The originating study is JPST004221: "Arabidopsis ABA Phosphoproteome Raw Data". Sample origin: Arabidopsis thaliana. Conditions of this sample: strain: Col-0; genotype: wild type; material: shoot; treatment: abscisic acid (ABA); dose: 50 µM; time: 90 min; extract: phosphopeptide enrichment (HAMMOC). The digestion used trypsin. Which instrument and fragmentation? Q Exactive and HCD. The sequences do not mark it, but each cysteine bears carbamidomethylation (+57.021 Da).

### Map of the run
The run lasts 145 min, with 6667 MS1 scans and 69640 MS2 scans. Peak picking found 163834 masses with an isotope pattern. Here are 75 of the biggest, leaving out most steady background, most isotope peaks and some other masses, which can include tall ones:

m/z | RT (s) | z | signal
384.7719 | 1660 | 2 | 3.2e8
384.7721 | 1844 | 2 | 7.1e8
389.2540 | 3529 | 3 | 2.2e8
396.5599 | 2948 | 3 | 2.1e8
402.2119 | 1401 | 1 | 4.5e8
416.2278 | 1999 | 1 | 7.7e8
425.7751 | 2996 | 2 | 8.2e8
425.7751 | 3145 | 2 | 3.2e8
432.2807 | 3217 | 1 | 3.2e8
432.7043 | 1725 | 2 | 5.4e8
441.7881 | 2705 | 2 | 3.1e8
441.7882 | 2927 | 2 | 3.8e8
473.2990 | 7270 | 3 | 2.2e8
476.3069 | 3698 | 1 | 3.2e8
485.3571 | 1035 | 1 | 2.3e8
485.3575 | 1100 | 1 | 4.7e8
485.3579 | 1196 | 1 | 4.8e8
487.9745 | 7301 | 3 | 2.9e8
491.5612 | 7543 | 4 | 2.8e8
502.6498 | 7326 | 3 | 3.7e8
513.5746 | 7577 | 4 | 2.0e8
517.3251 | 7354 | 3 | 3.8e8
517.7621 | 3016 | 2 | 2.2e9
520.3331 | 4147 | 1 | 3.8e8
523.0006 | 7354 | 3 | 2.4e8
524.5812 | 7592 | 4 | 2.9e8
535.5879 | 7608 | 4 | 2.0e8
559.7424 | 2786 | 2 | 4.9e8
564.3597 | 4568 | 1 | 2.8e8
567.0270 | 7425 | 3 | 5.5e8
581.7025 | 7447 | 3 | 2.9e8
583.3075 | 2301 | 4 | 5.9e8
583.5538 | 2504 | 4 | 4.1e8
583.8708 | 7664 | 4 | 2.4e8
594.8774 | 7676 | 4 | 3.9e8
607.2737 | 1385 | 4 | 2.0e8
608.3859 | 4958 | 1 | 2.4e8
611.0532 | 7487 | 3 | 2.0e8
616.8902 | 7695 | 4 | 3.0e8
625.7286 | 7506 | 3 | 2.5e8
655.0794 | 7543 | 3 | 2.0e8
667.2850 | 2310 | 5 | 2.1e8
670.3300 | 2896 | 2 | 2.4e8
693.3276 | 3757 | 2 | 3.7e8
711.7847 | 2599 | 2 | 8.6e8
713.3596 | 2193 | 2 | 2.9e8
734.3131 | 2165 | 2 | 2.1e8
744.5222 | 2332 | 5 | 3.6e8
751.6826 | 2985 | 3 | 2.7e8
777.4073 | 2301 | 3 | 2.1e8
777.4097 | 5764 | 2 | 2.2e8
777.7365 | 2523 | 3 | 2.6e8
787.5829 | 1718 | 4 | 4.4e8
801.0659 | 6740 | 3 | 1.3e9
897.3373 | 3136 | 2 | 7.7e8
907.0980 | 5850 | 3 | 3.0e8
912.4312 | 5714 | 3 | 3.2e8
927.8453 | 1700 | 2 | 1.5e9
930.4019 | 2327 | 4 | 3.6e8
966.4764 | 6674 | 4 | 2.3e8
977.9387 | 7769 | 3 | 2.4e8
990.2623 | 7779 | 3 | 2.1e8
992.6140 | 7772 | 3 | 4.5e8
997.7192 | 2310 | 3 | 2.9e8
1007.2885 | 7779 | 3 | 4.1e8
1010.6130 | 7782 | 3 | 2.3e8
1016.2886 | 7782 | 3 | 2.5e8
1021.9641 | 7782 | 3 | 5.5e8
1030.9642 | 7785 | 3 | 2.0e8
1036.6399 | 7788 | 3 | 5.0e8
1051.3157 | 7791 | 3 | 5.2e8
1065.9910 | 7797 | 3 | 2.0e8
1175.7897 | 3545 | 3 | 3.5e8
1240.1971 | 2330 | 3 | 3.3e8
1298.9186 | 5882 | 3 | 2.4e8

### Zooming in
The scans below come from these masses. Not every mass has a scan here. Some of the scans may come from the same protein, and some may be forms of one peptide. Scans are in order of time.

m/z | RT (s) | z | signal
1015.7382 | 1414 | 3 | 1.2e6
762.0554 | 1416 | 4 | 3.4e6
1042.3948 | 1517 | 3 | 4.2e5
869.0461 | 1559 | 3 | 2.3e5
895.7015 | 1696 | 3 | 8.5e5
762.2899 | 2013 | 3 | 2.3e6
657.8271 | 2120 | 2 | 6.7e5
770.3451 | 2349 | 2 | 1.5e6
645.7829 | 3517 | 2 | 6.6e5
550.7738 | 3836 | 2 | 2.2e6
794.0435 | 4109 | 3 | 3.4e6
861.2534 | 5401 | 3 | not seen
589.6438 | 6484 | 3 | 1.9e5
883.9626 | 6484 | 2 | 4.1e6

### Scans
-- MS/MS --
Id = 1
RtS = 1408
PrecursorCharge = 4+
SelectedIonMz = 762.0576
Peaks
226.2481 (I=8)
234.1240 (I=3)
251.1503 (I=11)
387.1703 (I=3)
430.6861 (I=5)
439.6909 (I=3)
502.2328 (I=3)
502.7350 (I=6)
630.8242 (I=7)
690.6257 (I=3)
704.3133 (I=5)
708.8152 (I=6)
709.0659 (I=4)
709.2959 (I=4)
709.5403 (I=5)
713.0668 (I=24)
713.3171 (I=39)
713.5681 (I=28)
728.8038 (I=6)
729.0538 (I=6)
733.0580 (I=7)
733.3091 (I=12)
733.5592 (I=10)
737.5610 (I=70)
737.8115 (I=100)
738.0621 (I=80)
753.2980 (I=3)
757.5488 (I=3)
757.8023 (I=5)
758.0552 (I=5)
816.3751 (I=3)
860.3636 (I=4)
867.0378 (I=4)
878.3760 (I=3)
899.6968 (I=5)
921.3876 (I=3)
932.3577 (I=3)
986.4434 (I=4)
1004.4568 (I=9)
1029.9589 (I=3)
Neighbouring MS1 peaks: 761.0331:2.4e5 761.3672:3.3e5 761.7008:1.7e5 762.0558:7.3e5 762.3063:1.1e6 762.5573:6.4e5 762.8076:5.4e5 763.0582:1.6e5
Top hit: IHGHGDSSSLS(ph)DS(ph)DDDKKSTSSSSSSFK
Probability correct: 30%
Other contenders: IHGHGDSS(ph)SLSDS(ph)DDDKKSTSSSSSSFK, 5%; IHGHGDSS(ph)SLS(ph)DSDDDKKSTSSSSSSFK, 5%; another sequence or form, 60%
Localization is not certain.
From: Reticulon-like protein B4 (RTNLB4, Q9FFS0), if the peptide is right
Peaks accounted for (best match):
  816.38 y8+
  1004.46 y10+
  502.74 y10++
  630.82 y12++
  932.36 y26+++
  251.15 b2+
  704.31 b7+
  878.38 b9+
  439.69 b9++
  986.44 y10-H2O+
  387.17 b8-H2O++
  860.36 b9-H2O+
  430.69 b9-H2O++
  737.56 precursor-H3PO4++++
  757.55 precursor-H2O++++
  757.80 precursor-NH3++++
  737.81 precursor-H3PO4++++ M+1
  738.06 precursor-H3PO4++++ M+2
  758.06 precursor-NH3++++ M+1

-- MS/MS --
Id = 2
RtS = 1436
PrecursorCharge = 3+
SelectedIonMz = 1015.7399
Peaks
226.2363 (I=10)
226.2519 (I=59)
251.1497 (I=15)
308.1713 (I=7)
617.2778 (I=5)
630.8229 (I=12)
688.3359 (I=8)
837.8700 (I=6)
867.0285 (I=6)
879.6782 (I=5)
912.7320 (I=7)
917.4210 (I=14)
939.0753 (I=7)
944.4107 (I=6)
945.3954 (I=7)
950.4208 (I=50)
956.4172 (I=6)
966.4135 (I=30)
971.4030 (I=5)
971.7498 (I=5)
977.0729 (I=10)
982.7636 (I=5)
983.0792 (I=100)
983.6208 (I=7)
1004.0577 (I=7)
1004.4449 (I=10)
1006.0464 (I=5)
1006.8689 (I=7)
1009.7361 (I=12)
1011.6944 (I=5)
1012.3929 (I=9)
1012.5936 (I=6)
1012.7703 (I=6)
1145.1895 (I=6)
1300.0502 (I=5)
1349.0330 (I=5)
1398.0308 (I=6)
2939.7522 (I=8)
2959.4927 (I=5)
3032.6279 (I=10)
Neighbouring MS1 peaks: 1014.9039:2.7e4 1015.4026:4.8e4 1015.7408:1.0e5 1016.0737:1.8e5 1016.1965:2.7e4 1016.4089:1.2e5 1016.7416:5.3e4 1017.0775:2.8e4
Top hit: IHGHGDS(ph)SSLSDS(ph)DDDKKSTSSSSSSFK
Probability correct: 20%
Other contenders: IHGHGDSS(ph)SLSDS(ph)DDDKKSTSSSSSSFK, 20%; IHGHGDSSS(ph)LSDS(ph)DDDKKSTSSSSSSFK, 15%; IHGHGDSSSLS(ph)DS(ph)DDDKKSTSSSSSSFK, 15%; another sequence or form, 30%
Localization is not certain.
From: Reticulon-like protein B4 (RTNLB4, Q9FFS0), if the peptide is right
Peaks accounted for (best match):
  917.42 y9+
  1004.44 y10+
  630.82 y12++
  688.34 y13++
  1398.03 y26++
  251.15 b2+
  308.17 b3+
  617.28 b6+
  837.87 y16-H3PO4++
  1349.03 y26-H3PO4++
  983.08 precursor-H3PO4+++
  1009.74 precursor-H2O+++

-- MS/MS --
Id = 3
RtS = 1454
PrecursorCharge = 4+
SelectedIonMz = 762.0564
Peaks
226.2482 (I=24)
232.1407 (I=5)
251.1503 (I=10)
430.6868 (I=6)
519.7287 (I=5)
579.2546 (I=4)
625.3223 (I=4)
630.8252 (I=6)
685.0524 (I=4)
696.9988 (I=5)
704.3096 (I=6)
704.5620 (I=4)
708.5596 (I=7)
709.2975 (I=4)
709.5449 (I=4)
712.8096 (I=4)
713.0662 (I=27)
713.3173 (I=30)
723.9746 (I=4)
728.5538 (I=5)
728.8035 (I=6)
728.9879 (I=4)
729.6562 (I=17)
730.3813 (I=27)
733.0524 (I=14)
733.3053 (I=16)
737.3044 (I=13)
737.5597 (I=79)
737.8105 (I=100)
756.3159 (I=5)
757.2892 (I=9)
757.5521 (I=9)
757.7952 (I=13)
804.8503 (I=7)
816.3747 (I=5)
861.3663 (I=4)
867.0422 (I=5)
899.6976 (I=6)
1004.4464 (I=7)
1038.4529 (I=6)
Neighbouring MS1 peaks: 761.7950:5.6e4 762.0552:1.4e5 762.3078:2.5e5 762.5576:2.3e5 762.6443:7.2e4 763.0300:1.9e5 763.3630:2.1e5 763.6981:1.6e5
Top hit: IHGHGDSSS(ph)LSDS(ph)DDDKKSTSSSSSSFK
Probability correct: 10%
Other contenders: IHGHGDSSS(ph)LS(ph)DSDDDKKSTSSSSSSFK, 10%; IHGHGDSS(ph)SLSDS(ph)DDDKKSTSSSSSSFK, 10%; IHGHGDSS(ph)SLS(ph)DSDDDKKSTSSSSSSFK, 10%; another sequence or form, 60%
Localization is not certain.
From: Reticulon-like protein B4 (RTNLB4, Q9FFS0), if the peptide is right
Peaks accounted for (best match):
  816.37 y8+
  1004.45 y10+
  630.83 y12++
  251.15 b2+
  704.31 b7+
  430.69 b9-H3PO4++
  737.56 precursor-H3PO4++++
  757.55 precursor-H2O++++
  757.80 precursor-NH3++++
  737.81 precursor-H3PO4++++ M+1

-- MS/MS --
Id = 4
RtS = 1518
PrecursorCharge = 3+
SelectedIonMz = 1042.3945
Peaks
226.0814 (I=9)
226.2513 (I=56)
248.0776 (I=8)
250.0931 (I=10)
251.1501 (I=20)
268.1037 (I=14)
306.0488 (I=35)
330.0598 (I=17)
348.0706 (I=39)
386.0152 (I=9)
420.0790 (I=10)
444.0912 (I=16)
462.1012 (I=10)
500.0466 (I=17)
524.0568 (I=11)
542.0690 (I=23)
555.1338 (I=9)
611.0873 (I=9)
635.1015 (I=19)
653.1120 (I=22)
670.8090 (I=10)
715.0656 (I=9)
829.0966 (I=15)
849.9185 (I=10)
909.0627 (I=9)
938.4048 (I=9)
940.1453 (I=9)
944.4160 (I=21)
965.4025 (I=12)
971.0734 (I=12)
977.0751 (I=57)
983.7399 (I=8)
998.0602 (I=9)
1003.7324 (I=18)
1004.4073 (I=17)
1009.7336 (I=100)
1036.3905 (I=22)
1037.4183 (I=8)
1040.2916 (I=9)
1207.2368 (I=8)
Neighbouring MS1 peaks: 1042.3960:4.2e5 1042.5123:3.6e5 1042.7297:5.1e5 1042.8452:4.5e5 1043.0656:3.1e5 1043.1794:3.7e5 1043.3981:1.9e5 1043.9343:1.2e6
Top hit: no reliable match

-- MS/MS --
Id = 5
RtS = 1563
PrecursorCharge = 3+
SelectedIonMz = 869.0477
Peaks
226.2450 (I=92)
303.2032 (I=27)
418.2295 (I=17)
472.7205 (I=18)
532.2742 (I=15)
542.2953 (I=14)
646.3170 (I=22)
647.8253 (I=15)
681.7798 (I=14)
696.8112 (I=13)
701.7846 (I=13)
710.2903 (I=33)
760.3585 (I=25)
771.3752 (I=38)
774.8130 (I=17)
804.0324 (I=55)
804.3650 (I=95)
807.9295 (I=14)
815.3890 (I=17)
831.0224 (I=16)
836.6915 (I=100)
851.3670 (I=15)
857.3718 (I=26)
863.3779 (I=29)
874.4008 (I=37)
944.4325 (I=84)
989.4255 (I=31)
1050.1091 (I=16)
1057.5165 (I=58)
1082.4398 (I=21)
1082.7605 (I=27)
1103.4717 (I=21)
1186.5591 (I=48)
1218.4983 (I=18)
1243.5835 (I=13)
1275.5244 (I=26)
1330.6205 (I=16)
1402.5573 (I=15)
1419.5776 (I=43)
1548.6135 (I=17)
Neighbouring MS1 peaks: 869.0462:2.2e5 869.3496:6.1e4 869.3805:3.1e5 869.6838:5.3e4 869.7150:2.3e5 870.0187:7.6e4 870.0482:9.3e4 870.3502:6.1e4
Top hit: KVEGQTGDEIEGSGDNDNNNNDGVK
Probability correct: 99%
From: KAT8 regulatory NSL complex subunit 2 (At1g05860, A0A384KCR8)
Peaks accounted for:
  303.20 y3+
  418.23 y4+
  532.27 y5+
  646.32 y6+
  760.36 y7+
  874.40 y8+
  989.43 y9+
  1103.47 y10+
  1218.50 y11+
  1275.52 y12+
  681.78 y13++
  1419.58 y14+
  710.29 y14++
  1548.61 y15+
  774.81 y15++
  542.30 b5+
  815.39 b8+
  944.43 b9+
  472.72 b9++
  1057.52 b10+
  1186.56 b11+
  1243.58 b12+
  1330.62 b13+
  857.37 y8-NH3+
  1402.56 y14-NH3+
  863.38 precursor-NH3+++

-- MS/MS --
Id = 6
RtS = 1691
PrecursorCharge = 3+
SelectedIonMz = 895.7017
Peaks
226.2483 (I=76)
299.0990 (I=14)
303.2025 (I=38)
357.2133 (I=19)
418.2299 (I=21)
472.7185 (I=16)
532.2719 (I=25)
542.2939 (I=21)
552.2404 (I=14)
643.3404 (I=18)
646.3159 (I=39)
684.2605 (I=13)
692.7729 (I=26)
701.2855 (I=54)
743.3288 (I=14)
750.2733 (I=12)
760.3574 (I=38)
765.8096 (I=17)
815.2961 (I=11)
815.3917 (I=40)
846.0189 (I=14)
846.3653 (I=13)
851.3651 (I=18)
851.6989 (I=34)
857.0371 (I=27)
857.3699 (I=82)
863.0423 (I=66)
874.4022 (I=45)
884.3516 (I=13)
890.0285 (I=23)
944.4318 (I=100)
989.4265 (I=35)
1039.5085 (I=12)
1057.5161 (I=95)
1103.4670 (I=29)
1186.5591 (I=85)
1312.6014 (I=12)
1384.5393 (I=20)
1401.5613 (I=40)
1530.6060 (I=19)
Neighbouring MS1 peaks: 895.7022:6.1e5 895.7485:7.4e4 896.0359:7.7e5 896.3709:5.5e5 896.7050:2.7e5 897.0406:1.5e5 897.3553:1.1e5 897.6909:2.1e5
Against scan 5, the neutral mass is about 79.96 Da heavier. Recurring here: that scan's y3+, y4+, y5+, y6+, y7+, y8+, y9+ and y10+. Moved by the same mass, divided by the ion's charge: that scan's y14++ to 750.27.
Top hit: KVEGQTGDEIEGS(ph)GDNDNNNNDGVK
Probability correct: 99%
From: KAT8 regulatory NSL complex subunit 2 (At1g05860, A0A384KCR8)
Peaks accounted for:
  303.20 y3+
  418.23 y4+
  532.27 y5+
  646.32 y6+
  760.36 y7+
  874.40 y8+
  989.43 y9+
  1103.47 y10+
  552.24 y10++
  750.27 y14++
  357.21 b3+
  542.29 b5+
  643.34 b6+
  815.39 b8+
  944.43 b9+
  472.72 b9++
  1057.52 b10+
  1186.56 b11+
  743.33 y7-NH3+
  857.37 y8-NH3+
  1401.56 y14-H3PO4+
  701.29 y14-H3PO4++
  1530.61 y15-H3PO4+
  765.81 y15-H3PO4++
  1039.51 b10-H2O+
  1312.60 b13-H3PO4+
  863.04 precursor-H3PO4+++
  890.03 precursor-NH3+++

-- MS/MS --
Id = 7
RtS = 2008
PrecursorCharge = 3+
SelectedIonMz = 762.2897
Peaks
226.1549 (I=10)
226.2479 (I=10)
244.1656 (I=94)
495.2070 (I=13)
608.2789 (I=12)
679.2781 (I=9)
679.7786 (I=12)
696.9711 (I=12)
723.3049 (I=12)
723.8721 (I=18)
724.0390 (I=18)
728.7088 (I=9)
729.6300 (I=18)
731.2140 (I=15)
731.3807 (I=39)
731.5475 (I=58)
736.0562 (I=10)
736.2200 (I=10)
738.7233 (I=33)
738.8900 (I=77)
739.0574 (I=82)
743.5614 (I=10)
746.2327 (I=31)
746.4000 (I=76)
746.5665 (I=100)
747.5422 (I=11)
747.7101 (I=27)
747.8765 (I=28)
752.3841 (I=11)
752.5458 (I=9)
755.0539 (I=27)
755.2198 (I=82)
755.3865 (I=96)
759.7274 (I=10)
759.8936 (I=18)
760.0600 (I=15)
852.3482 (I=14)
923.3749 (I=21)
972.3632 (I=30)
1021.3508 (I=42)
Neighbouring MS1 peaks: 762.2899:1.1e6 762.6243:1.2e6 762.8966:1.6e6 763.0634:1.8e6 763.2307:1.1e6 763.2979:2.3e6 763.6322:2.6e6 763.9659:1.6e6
Top hit: DTEKDTEDRES(ph)S(ph)PEFDPK
Probability correct: 25%
Other contenders: DT(ph)EKDTEDRESS(ph)PEFDPK, 15%; DTEKDT(ph)EDRESS(ph)PEFDPK, 10%; another sequence or form, 50%
Localization is not certain.
From: Protein MICRORCHIDIA 4 (MORC4, F4KAF2), if the peptide is right
Peaks accounted for (best match):
  244.17 y2+
  1021.35 b16++
  226.15 y2-H2O+
  972.36 b16-H3PO4++
  729.63 precursor-H3PO4+++

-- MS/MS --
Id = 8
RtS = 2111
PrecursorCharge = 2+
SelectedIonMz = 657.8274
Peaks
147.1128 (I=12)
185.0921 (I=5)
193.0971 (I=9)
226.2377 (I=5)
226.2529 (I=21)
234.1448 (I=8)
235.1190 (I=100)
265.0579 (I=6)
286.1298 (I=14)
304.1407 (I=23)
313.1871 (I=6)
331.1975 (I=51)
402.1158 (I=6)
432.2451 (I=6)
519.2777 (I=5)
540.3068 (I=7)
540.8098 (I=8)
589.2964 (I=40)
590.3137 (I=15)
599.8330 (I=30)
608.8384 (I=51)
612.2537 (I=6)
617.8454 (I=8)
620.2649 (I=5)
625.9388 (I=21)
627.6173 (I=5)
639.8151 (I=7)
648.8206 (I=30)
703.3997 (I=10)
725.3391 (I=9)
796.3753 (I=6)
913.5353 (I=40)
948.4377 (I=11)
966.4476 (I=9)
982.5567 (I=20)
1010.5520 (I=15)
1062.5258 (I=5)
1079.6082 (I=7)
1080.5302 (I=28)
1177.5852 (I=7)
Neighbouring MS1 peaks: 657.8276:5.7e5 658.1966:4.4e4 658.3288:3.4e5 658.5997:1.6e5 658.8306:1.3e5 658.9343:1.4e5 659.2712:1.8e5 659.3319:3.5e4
Top hit: HPS(ph)PIIASTPSK
Probability correct: 99%
From: KAT8 regulatory NSL complex subunit 2 (At1g05860, A0A384KCR8)
Peaks accounted for:
  147.11 y1+
  234.14 y2+
  331.20 y3+
  432.25 y4+
  519.28 y5+
  590.31 y6+
  703.40 y7+
  913.54 y9+
  1080.53 y10+
  1177.59 y11+
  589.30 y11++
  235.12 b2+
  402.12 b3+
  612.25 b5+
  725.34 b6+
  796.38 b7+
  313.19 y3-H2O+
  982.56 y10-H3PO4+
  1062.53 y10-H2O+
  1079.61 y11-H3PO4+
  540.31 y11-H3PO4++
  304.14 b3-H3PO4+
  966.45 b9-H2O+
  608.84 precursor-H3PO4++
  648.82 precursor-H2O++
  185.09 int(PS)
  265.06 int(PS(ph))
  540.81 y11-H3PO4++ M+1

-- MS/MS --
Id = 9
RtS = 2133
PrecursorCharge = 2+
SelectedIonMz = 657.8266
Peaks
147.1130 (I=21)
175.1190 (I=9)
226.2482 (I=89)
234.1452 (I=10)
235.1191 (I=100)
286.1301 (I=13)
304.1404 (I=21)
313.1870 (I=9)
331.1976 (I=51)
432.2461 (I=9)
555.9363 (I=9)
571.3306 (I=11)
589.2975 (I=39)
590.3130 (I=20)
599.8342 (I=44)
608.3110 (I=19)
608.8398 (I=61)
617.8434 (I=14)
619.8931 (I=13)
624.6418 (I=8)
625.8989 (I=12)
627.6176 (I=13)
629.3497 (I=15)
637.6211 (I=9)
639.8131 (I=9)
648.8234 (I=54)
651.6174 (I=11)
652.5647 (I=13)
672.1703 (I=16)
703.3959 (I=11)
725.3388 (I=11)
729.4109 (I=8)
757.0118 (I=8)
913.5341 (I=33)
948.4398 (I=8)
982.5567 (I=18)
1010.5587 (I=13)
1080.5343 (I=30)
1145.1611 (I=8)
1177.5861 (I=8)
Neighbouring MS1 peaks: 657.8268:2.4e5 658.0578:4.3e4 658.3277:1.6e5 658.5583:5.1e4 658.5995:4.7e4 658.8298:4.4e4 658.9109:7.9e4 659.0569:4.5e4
The same precursor as scan 8 and at about the same time. Recurring here: scan 8's y3+, y4+, y6+, y7+, y9+, y10+, y11+ and y11++.
Top hit: HPS(ph)PIIASTPSK
Probability correct: 99%
From: KAT8 regulatory NSL complex subunit 2 (At1g05860, A0A384KCR8)
Peaks accounted for:
  147.11 y1+
  234.15 y2+
  331.20 y3+
  432.25 y4+
  590.31 y6+
  703.40 y7+
  913.53 y9+
  1080.53 y10+
  1177.59 y11+
  589.30 y11++
  235.12 b2+
  725.34 b6+
  313.19 y3-H2O+
  982.56 y10-H3PO4+
  304.14 b3-H3PO4+
  608.84 precursor-H3PO4++
  648.82 precursor-H2O++

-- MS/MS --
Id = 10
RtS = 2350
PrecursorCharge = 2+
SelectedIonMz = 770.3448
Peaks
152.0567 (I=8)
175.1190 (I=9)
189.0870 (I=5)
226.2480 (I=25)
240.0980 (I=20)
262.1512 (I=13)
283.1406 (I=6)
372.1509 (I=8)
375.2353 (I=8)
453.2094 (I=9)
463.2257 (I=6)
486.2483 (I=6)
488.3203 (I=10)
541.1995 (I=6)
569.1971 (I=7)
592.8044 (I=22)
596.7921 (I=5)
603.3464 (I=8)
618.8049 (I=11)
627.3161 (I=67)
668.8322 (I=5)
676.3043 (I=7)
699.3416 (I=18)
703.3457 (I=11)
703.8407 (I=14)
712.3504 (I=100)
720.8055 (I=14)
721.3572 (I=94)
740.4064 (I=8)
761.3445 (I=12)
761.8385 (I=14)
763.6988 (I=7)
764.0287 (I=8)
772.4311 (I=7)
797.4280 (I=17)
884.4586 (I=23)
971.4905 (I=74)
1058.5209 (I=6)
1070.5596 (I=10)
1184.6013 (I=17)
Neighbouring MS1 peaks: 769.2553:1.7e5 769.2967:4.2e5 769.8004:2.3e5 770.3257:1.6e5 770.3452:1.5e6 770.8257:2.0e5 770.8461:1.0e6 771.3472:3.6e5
Top hit: STS(ph)NVSSGHDLLSR
Probability correct: 99%
From: Protein MID1-COMPLEMENTING ACTIVITY 1 (MCA1, Q8L7E9)
Peaks accounted for:
  175.12 y1+
  262.15 y2+
  375.24 y3+
  488.32 y4+
  603.35 y5+
  740.41 y6+
  797.43 y7+
  884.46 y8+
  971.49 y9+
  486.25 y9++
  1070.56 y10+
  1184.60 y11+
  592.80 y11++
  676.30 y12++
  189.09 b2+
  569.20 b5+
  627.32 y12-H3PO4++
  372.15 b4-H3PO4+
  541.20 a5+
  721.36 precursor-H3PO4++
  761.34 precursor-H2O++

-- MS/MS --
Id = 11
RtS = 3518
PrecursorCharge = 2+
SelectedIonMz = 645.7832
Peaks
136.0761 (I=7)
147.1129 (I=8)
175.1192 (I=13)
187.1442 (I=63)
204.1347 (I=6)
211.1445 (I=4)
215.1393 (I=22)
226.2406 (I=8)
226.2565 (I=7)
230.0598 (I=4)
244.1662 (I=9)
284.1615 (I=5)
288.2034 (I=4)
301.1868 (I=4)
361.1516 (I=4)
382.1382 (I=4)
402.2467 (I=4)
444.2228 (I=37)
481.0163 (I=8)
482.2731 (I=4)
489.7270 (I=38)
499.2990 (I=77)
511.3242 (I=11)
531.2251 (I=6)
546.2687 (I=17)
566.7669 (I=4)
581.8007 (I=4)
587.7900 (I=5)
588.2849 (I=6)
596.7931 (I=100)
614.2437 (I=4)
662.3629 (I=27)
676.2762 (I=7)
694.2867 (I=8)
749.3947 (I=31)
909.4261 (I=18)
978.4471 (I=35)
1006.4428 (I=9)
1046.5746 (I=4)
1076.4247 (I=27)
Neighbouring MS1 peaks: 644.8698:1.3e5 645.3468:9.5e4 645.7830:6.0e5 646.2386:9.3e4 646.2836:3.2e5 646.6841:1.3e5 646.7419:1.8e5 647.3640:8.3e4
Top hit: TLS(ph)CSYPNLR
Probability correct: 99%
From: Protein MID1-COMPLEMENTING ACTIVITY 1 (MCA1, Q8L7E9)
Peaks accounted for:
  175.12 y1+
  288.20 y2+
  402.25 y3+
  499.30 y4+
  662.36 y5+
  749.39 y6+
  909.43 y7+
  1076.42 y8+
  215.14 b2+
  382.14 b3+
  482.27 y4-NH3+
  978.45 y8-H3PO4+
  489.73 y8-H3PO4++
  546.27 y9-H3PO4++
  284.16 b3-H3PO4+
  531.23 b5-H3PO4+
  694.29 b6-H3PO4+
  187.14 a2+
  596.79 precursor-H3PO4++
  136.08 imm(Y)

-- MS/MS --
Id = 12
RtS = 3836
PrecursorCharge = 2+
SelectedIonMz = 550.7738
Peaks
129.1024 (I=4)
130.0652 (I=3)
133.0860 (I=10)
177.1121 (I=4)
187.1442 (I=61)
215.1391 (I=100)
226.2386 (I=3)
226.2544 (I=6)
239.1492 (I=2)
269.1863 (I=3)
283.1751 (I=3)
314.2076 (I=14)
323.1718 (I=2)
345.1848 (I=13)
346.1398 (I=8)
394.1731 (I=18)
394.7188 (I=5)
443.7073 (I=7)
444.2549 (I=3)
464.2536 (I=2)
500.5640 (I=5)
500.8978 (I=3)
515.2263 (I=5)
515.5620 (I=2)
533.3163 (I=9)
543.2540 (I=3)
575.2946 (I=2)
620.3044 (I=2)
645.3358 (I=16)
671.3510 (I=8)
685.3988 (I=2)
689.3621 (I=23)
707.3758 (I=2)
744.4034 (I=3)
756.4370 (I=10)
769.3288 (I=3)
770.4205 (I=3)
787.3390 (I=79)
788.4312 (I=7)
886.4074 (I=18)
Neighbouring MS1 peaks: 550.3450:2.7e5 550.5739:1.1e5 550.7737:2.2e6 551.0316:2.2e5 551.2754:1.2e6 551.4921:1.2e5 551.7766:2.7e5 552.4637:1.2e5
Top hit: TLVPQTS(ph)FK
Probability correct: 60%
Other contenders: TLVPQT(ph)SFK, 30%
Localization is not certain.
From: Uncharacterized protein F14F8_60 (F14F8_60, Q9LFV8)
Peaks accounted for (best match):
  787.34 y6+
  394.17 y6++
  886.41 y7+
  443.71 y7++
  215.14 b2+
  314.21 b3+
  129.10 y1-H2O+
  464.25 y4-H3PO4+
  689.36 y6-H3PO4+
  769.33 y6-H2O+
  345.18 y6-H3PO4++
  788.43 y7-H3PO4+
  394.72 y7-H3PO4++
  187.14 a2+

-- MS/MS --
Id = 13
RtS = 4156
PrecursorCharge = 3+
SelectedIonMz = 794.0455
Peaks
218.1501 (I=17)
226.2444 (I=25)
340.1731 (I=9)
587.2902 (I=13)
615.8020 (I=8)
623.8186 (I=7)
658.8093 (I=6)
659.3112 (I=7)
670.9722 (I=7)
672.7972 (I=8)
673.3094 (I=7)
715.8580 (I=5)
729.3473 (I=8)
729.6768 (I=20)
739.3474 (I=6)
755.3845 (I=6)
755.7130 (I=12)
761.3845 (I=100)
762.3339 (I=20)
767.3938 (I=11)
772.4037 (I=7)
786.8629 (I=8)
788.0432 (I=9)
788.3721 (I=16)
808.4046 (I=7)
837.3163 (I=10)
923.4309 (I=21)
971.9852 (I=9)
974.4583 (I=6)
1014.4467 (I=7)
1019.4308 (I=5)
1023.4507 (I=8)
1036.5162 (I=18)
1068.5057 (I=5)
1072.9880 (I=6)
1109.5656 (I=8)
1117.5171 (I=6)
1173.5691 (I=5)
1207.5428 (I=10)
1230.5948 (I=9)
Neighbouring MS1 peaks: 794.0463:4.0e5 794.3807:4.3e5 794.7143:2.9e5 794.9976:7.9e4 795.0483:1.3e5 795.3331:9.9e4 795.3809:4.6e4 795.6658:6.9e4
Top hit: RNS(ph)GVQDLSLGHLDTESSSVAK
Probability correct: 90%
From: E3 ubiquitin-protein ligase At1g12760 (At1g12760, Q9LN71)
Peaks accounted for:
  218.15 y2+
  808.40 y8+
  923.43 y9+
  1036.52 y10+
  1173.57 y11+
  587.29 y11++
  1230.59 y12+
  615.80 y12++
  715.86 y14++
  772.40 y15++
  971.99 y19++
  837.32 b7+
  1207.54 b11+
  672.80 b12++
  729.35 b13++
  786.86 b14++
  1117.52 b21++
  340.17 b3-H3PO4+
  739.35 b7-H3PO4+
  1019.43 b9-H2O+
  1109.57 b11-H3PO4+
  623.82 b12-H3PO4++
  1023.45 b19-H2O++
  1072.99 b20-H2O++
  1068.51 b21-H3PO4++
  761.38 precursor-H3PO4+++
  788.04 precursor-H2O+++
  788.37 precursor-NH3+++

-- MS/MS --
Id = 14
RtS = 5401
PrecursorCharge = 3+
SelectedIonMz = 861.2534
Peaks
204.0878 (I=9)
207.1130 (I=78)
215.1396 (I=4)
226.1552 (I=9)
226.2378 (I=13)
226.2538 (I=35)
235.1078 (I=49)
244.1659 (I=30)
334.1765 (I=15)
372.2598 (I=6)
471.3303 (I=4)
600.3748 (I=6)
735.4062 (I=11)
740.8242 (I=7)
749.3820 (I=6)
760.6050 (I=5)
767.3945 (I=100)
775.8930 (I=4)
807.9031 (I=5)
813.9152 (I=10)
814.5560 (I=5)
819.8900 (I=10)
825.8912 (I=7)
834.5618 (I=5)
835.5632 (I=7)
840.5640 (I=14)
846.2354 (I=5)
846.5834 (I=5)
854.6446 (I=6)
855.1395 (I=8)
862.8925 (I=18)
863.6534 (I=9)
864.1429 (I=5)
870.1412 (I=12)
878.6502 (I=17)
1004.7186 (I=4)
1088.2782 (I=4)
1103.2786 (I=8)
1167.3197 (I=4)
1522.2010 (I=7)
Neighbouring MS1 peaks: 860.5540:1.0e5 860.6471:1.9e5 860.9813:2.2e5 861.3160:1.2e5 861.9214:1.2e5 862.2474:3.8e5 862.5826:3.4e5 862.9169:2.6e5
Top hit: unassigned

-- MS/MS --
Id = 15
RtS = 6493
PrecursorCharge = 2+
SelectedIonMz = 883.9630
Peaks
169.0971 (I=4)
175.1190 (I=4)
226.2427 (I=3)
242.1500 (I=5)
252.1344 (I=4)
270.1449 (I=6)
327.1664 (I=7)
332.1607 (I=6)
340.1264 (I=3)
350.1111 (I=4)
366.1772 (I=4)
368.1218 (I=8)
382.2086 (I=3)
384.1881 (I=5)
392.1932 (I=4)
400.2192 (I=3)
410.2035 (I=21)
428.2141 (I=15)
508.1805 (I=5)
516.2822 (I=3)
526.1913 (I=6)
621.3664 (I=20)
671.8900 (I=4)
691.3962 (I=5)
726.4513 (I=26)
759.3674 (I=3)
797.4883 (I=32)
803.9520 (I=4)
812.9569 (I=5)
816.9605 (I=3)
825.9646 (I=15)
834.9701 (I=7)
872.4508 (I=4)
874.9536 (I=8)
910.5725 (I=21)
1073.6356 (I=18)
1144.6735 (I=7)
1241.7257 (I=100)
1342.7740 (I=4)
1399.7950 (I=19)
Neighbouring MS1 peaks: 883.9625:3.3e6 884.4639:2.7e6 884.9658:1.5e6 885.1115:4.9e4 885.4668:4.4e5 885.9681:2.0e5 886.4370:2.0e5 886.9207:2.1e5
Top hit: S(ph)TVGTPAYIAPEVLLR
Probability correct: 85%
Other contenders: ST(ph)VGTPAYIAPEVLLR, 15%
Localization is not certain.
From: Serine/threonine-protein kinase SRK2I (SRK2I, Q39193)
Peaks accounted for (best match):
  175.12 y1+
  726.45 y6+
  797.49 y7+
  910.57 y8+
  1073.64 y9+
  1144.67 y10+
  1241.73 y11+
  621.37 y11++
  1342.77 y12+
  671.89 y12++
  1399.80 y13+
  368.12 b3+
  526.19 b5+
  691.40 y13-H2O++
  270.14 b3-H3PO4+
  350.11 b3-H2O+
  327.17 b4-H3PO4+
  428.21 b5-H3PO4+
  508.18 b5-H2O+
  759.37 b8-H3PO4+
  872.45 b9-H3PO4+
  340.13 a3+
  834.97 precursor-H3PO4++
  874.95 precursor-H2O++
  169.10 int(PA)
  332.16 int(PAY)
  516.28 int(PAYIA)

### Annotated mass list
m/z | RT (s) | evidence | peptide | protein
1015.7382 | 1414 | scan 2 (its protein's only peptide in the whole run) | IHGHGDS(ph)SSLSDS(ph)DDDKKSTSSSSSSFK (only a guess) | RTNLB4, if the peptide is right (rests on one peptide)
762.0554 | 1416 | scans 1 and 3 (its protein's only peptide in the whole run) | IHGHGDSSSLS(ph)DS(ph)DDDKKSTSSSSSSFK (only a guess) | RTNLB4, if the peptide is right (rests on one peptide)
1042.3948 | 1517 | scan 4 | unlabelled | -
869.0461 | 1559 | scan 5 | KVEGQTGDEIEGSGDNDNNNNDGVK | KAT8 regulatory NSL complex subunit 2 (A0A384KCR8)
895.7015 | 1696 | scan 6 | KVEGQTGDEIEGS(ph)GDNDNNNNDGVK | KAT8 regulatory NSL complex subunit 2 (A0A384KCR8)
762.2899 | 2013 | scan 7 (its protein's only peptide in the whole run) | DTEKDTEDRES(ph)S(ph)PEFDPK (only a guess) | MORC4, if the peptide is right (rests on one peptide)
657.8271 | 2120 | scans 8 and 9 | HPS(ph)PIIASTPSK | KAT8 regulatory NSL complex subunit 2 (A0A384KCR8)
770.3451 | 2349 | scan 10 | STS(ph)NVSSGHDLLSR | MCA1
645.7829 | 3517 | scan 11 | TLS(ph)CSYPNLR | MCA1
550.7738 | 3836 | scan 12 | TLVPQTS(ph)FK (site uncertain) | Uncharacterized protein F14F8_60 (Q9LFV8)
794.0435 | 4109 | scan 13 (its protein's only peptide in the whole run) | RNS(ph)GVQDLSLGHLDTESSSVAK | At1g12760 (rests on one peptide)
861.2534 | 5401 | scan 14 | unlabelled | -
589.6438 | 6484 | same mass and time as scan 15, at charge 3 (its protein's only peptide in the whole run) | S(ph)TVGTPAYIAPEVLLR (site uncertain) | SRK2I (rests on one peptide)
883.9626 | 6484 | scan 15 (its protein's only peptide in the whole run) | S(ph)TVGTPAYIAPEVLLR (site uncertain) | SRK2I (rests on one peptide)

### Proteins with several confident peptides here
- Scans 5, 6, 8 and 9: 2 peptides of KAT8 regulatory NSL complex subunit 2 (At1g05860, A0A384KCR8). These scans cover residues 17-28 and 125-149 of its 280 residues.
- Scans 10 and 11: 2 peptides of Protein MID1-COMPLEMENTING ACTIVITY 1 (MCA1, Q8L7E9). These scans cover residues 179-188 and 276-289 of its 421 residues.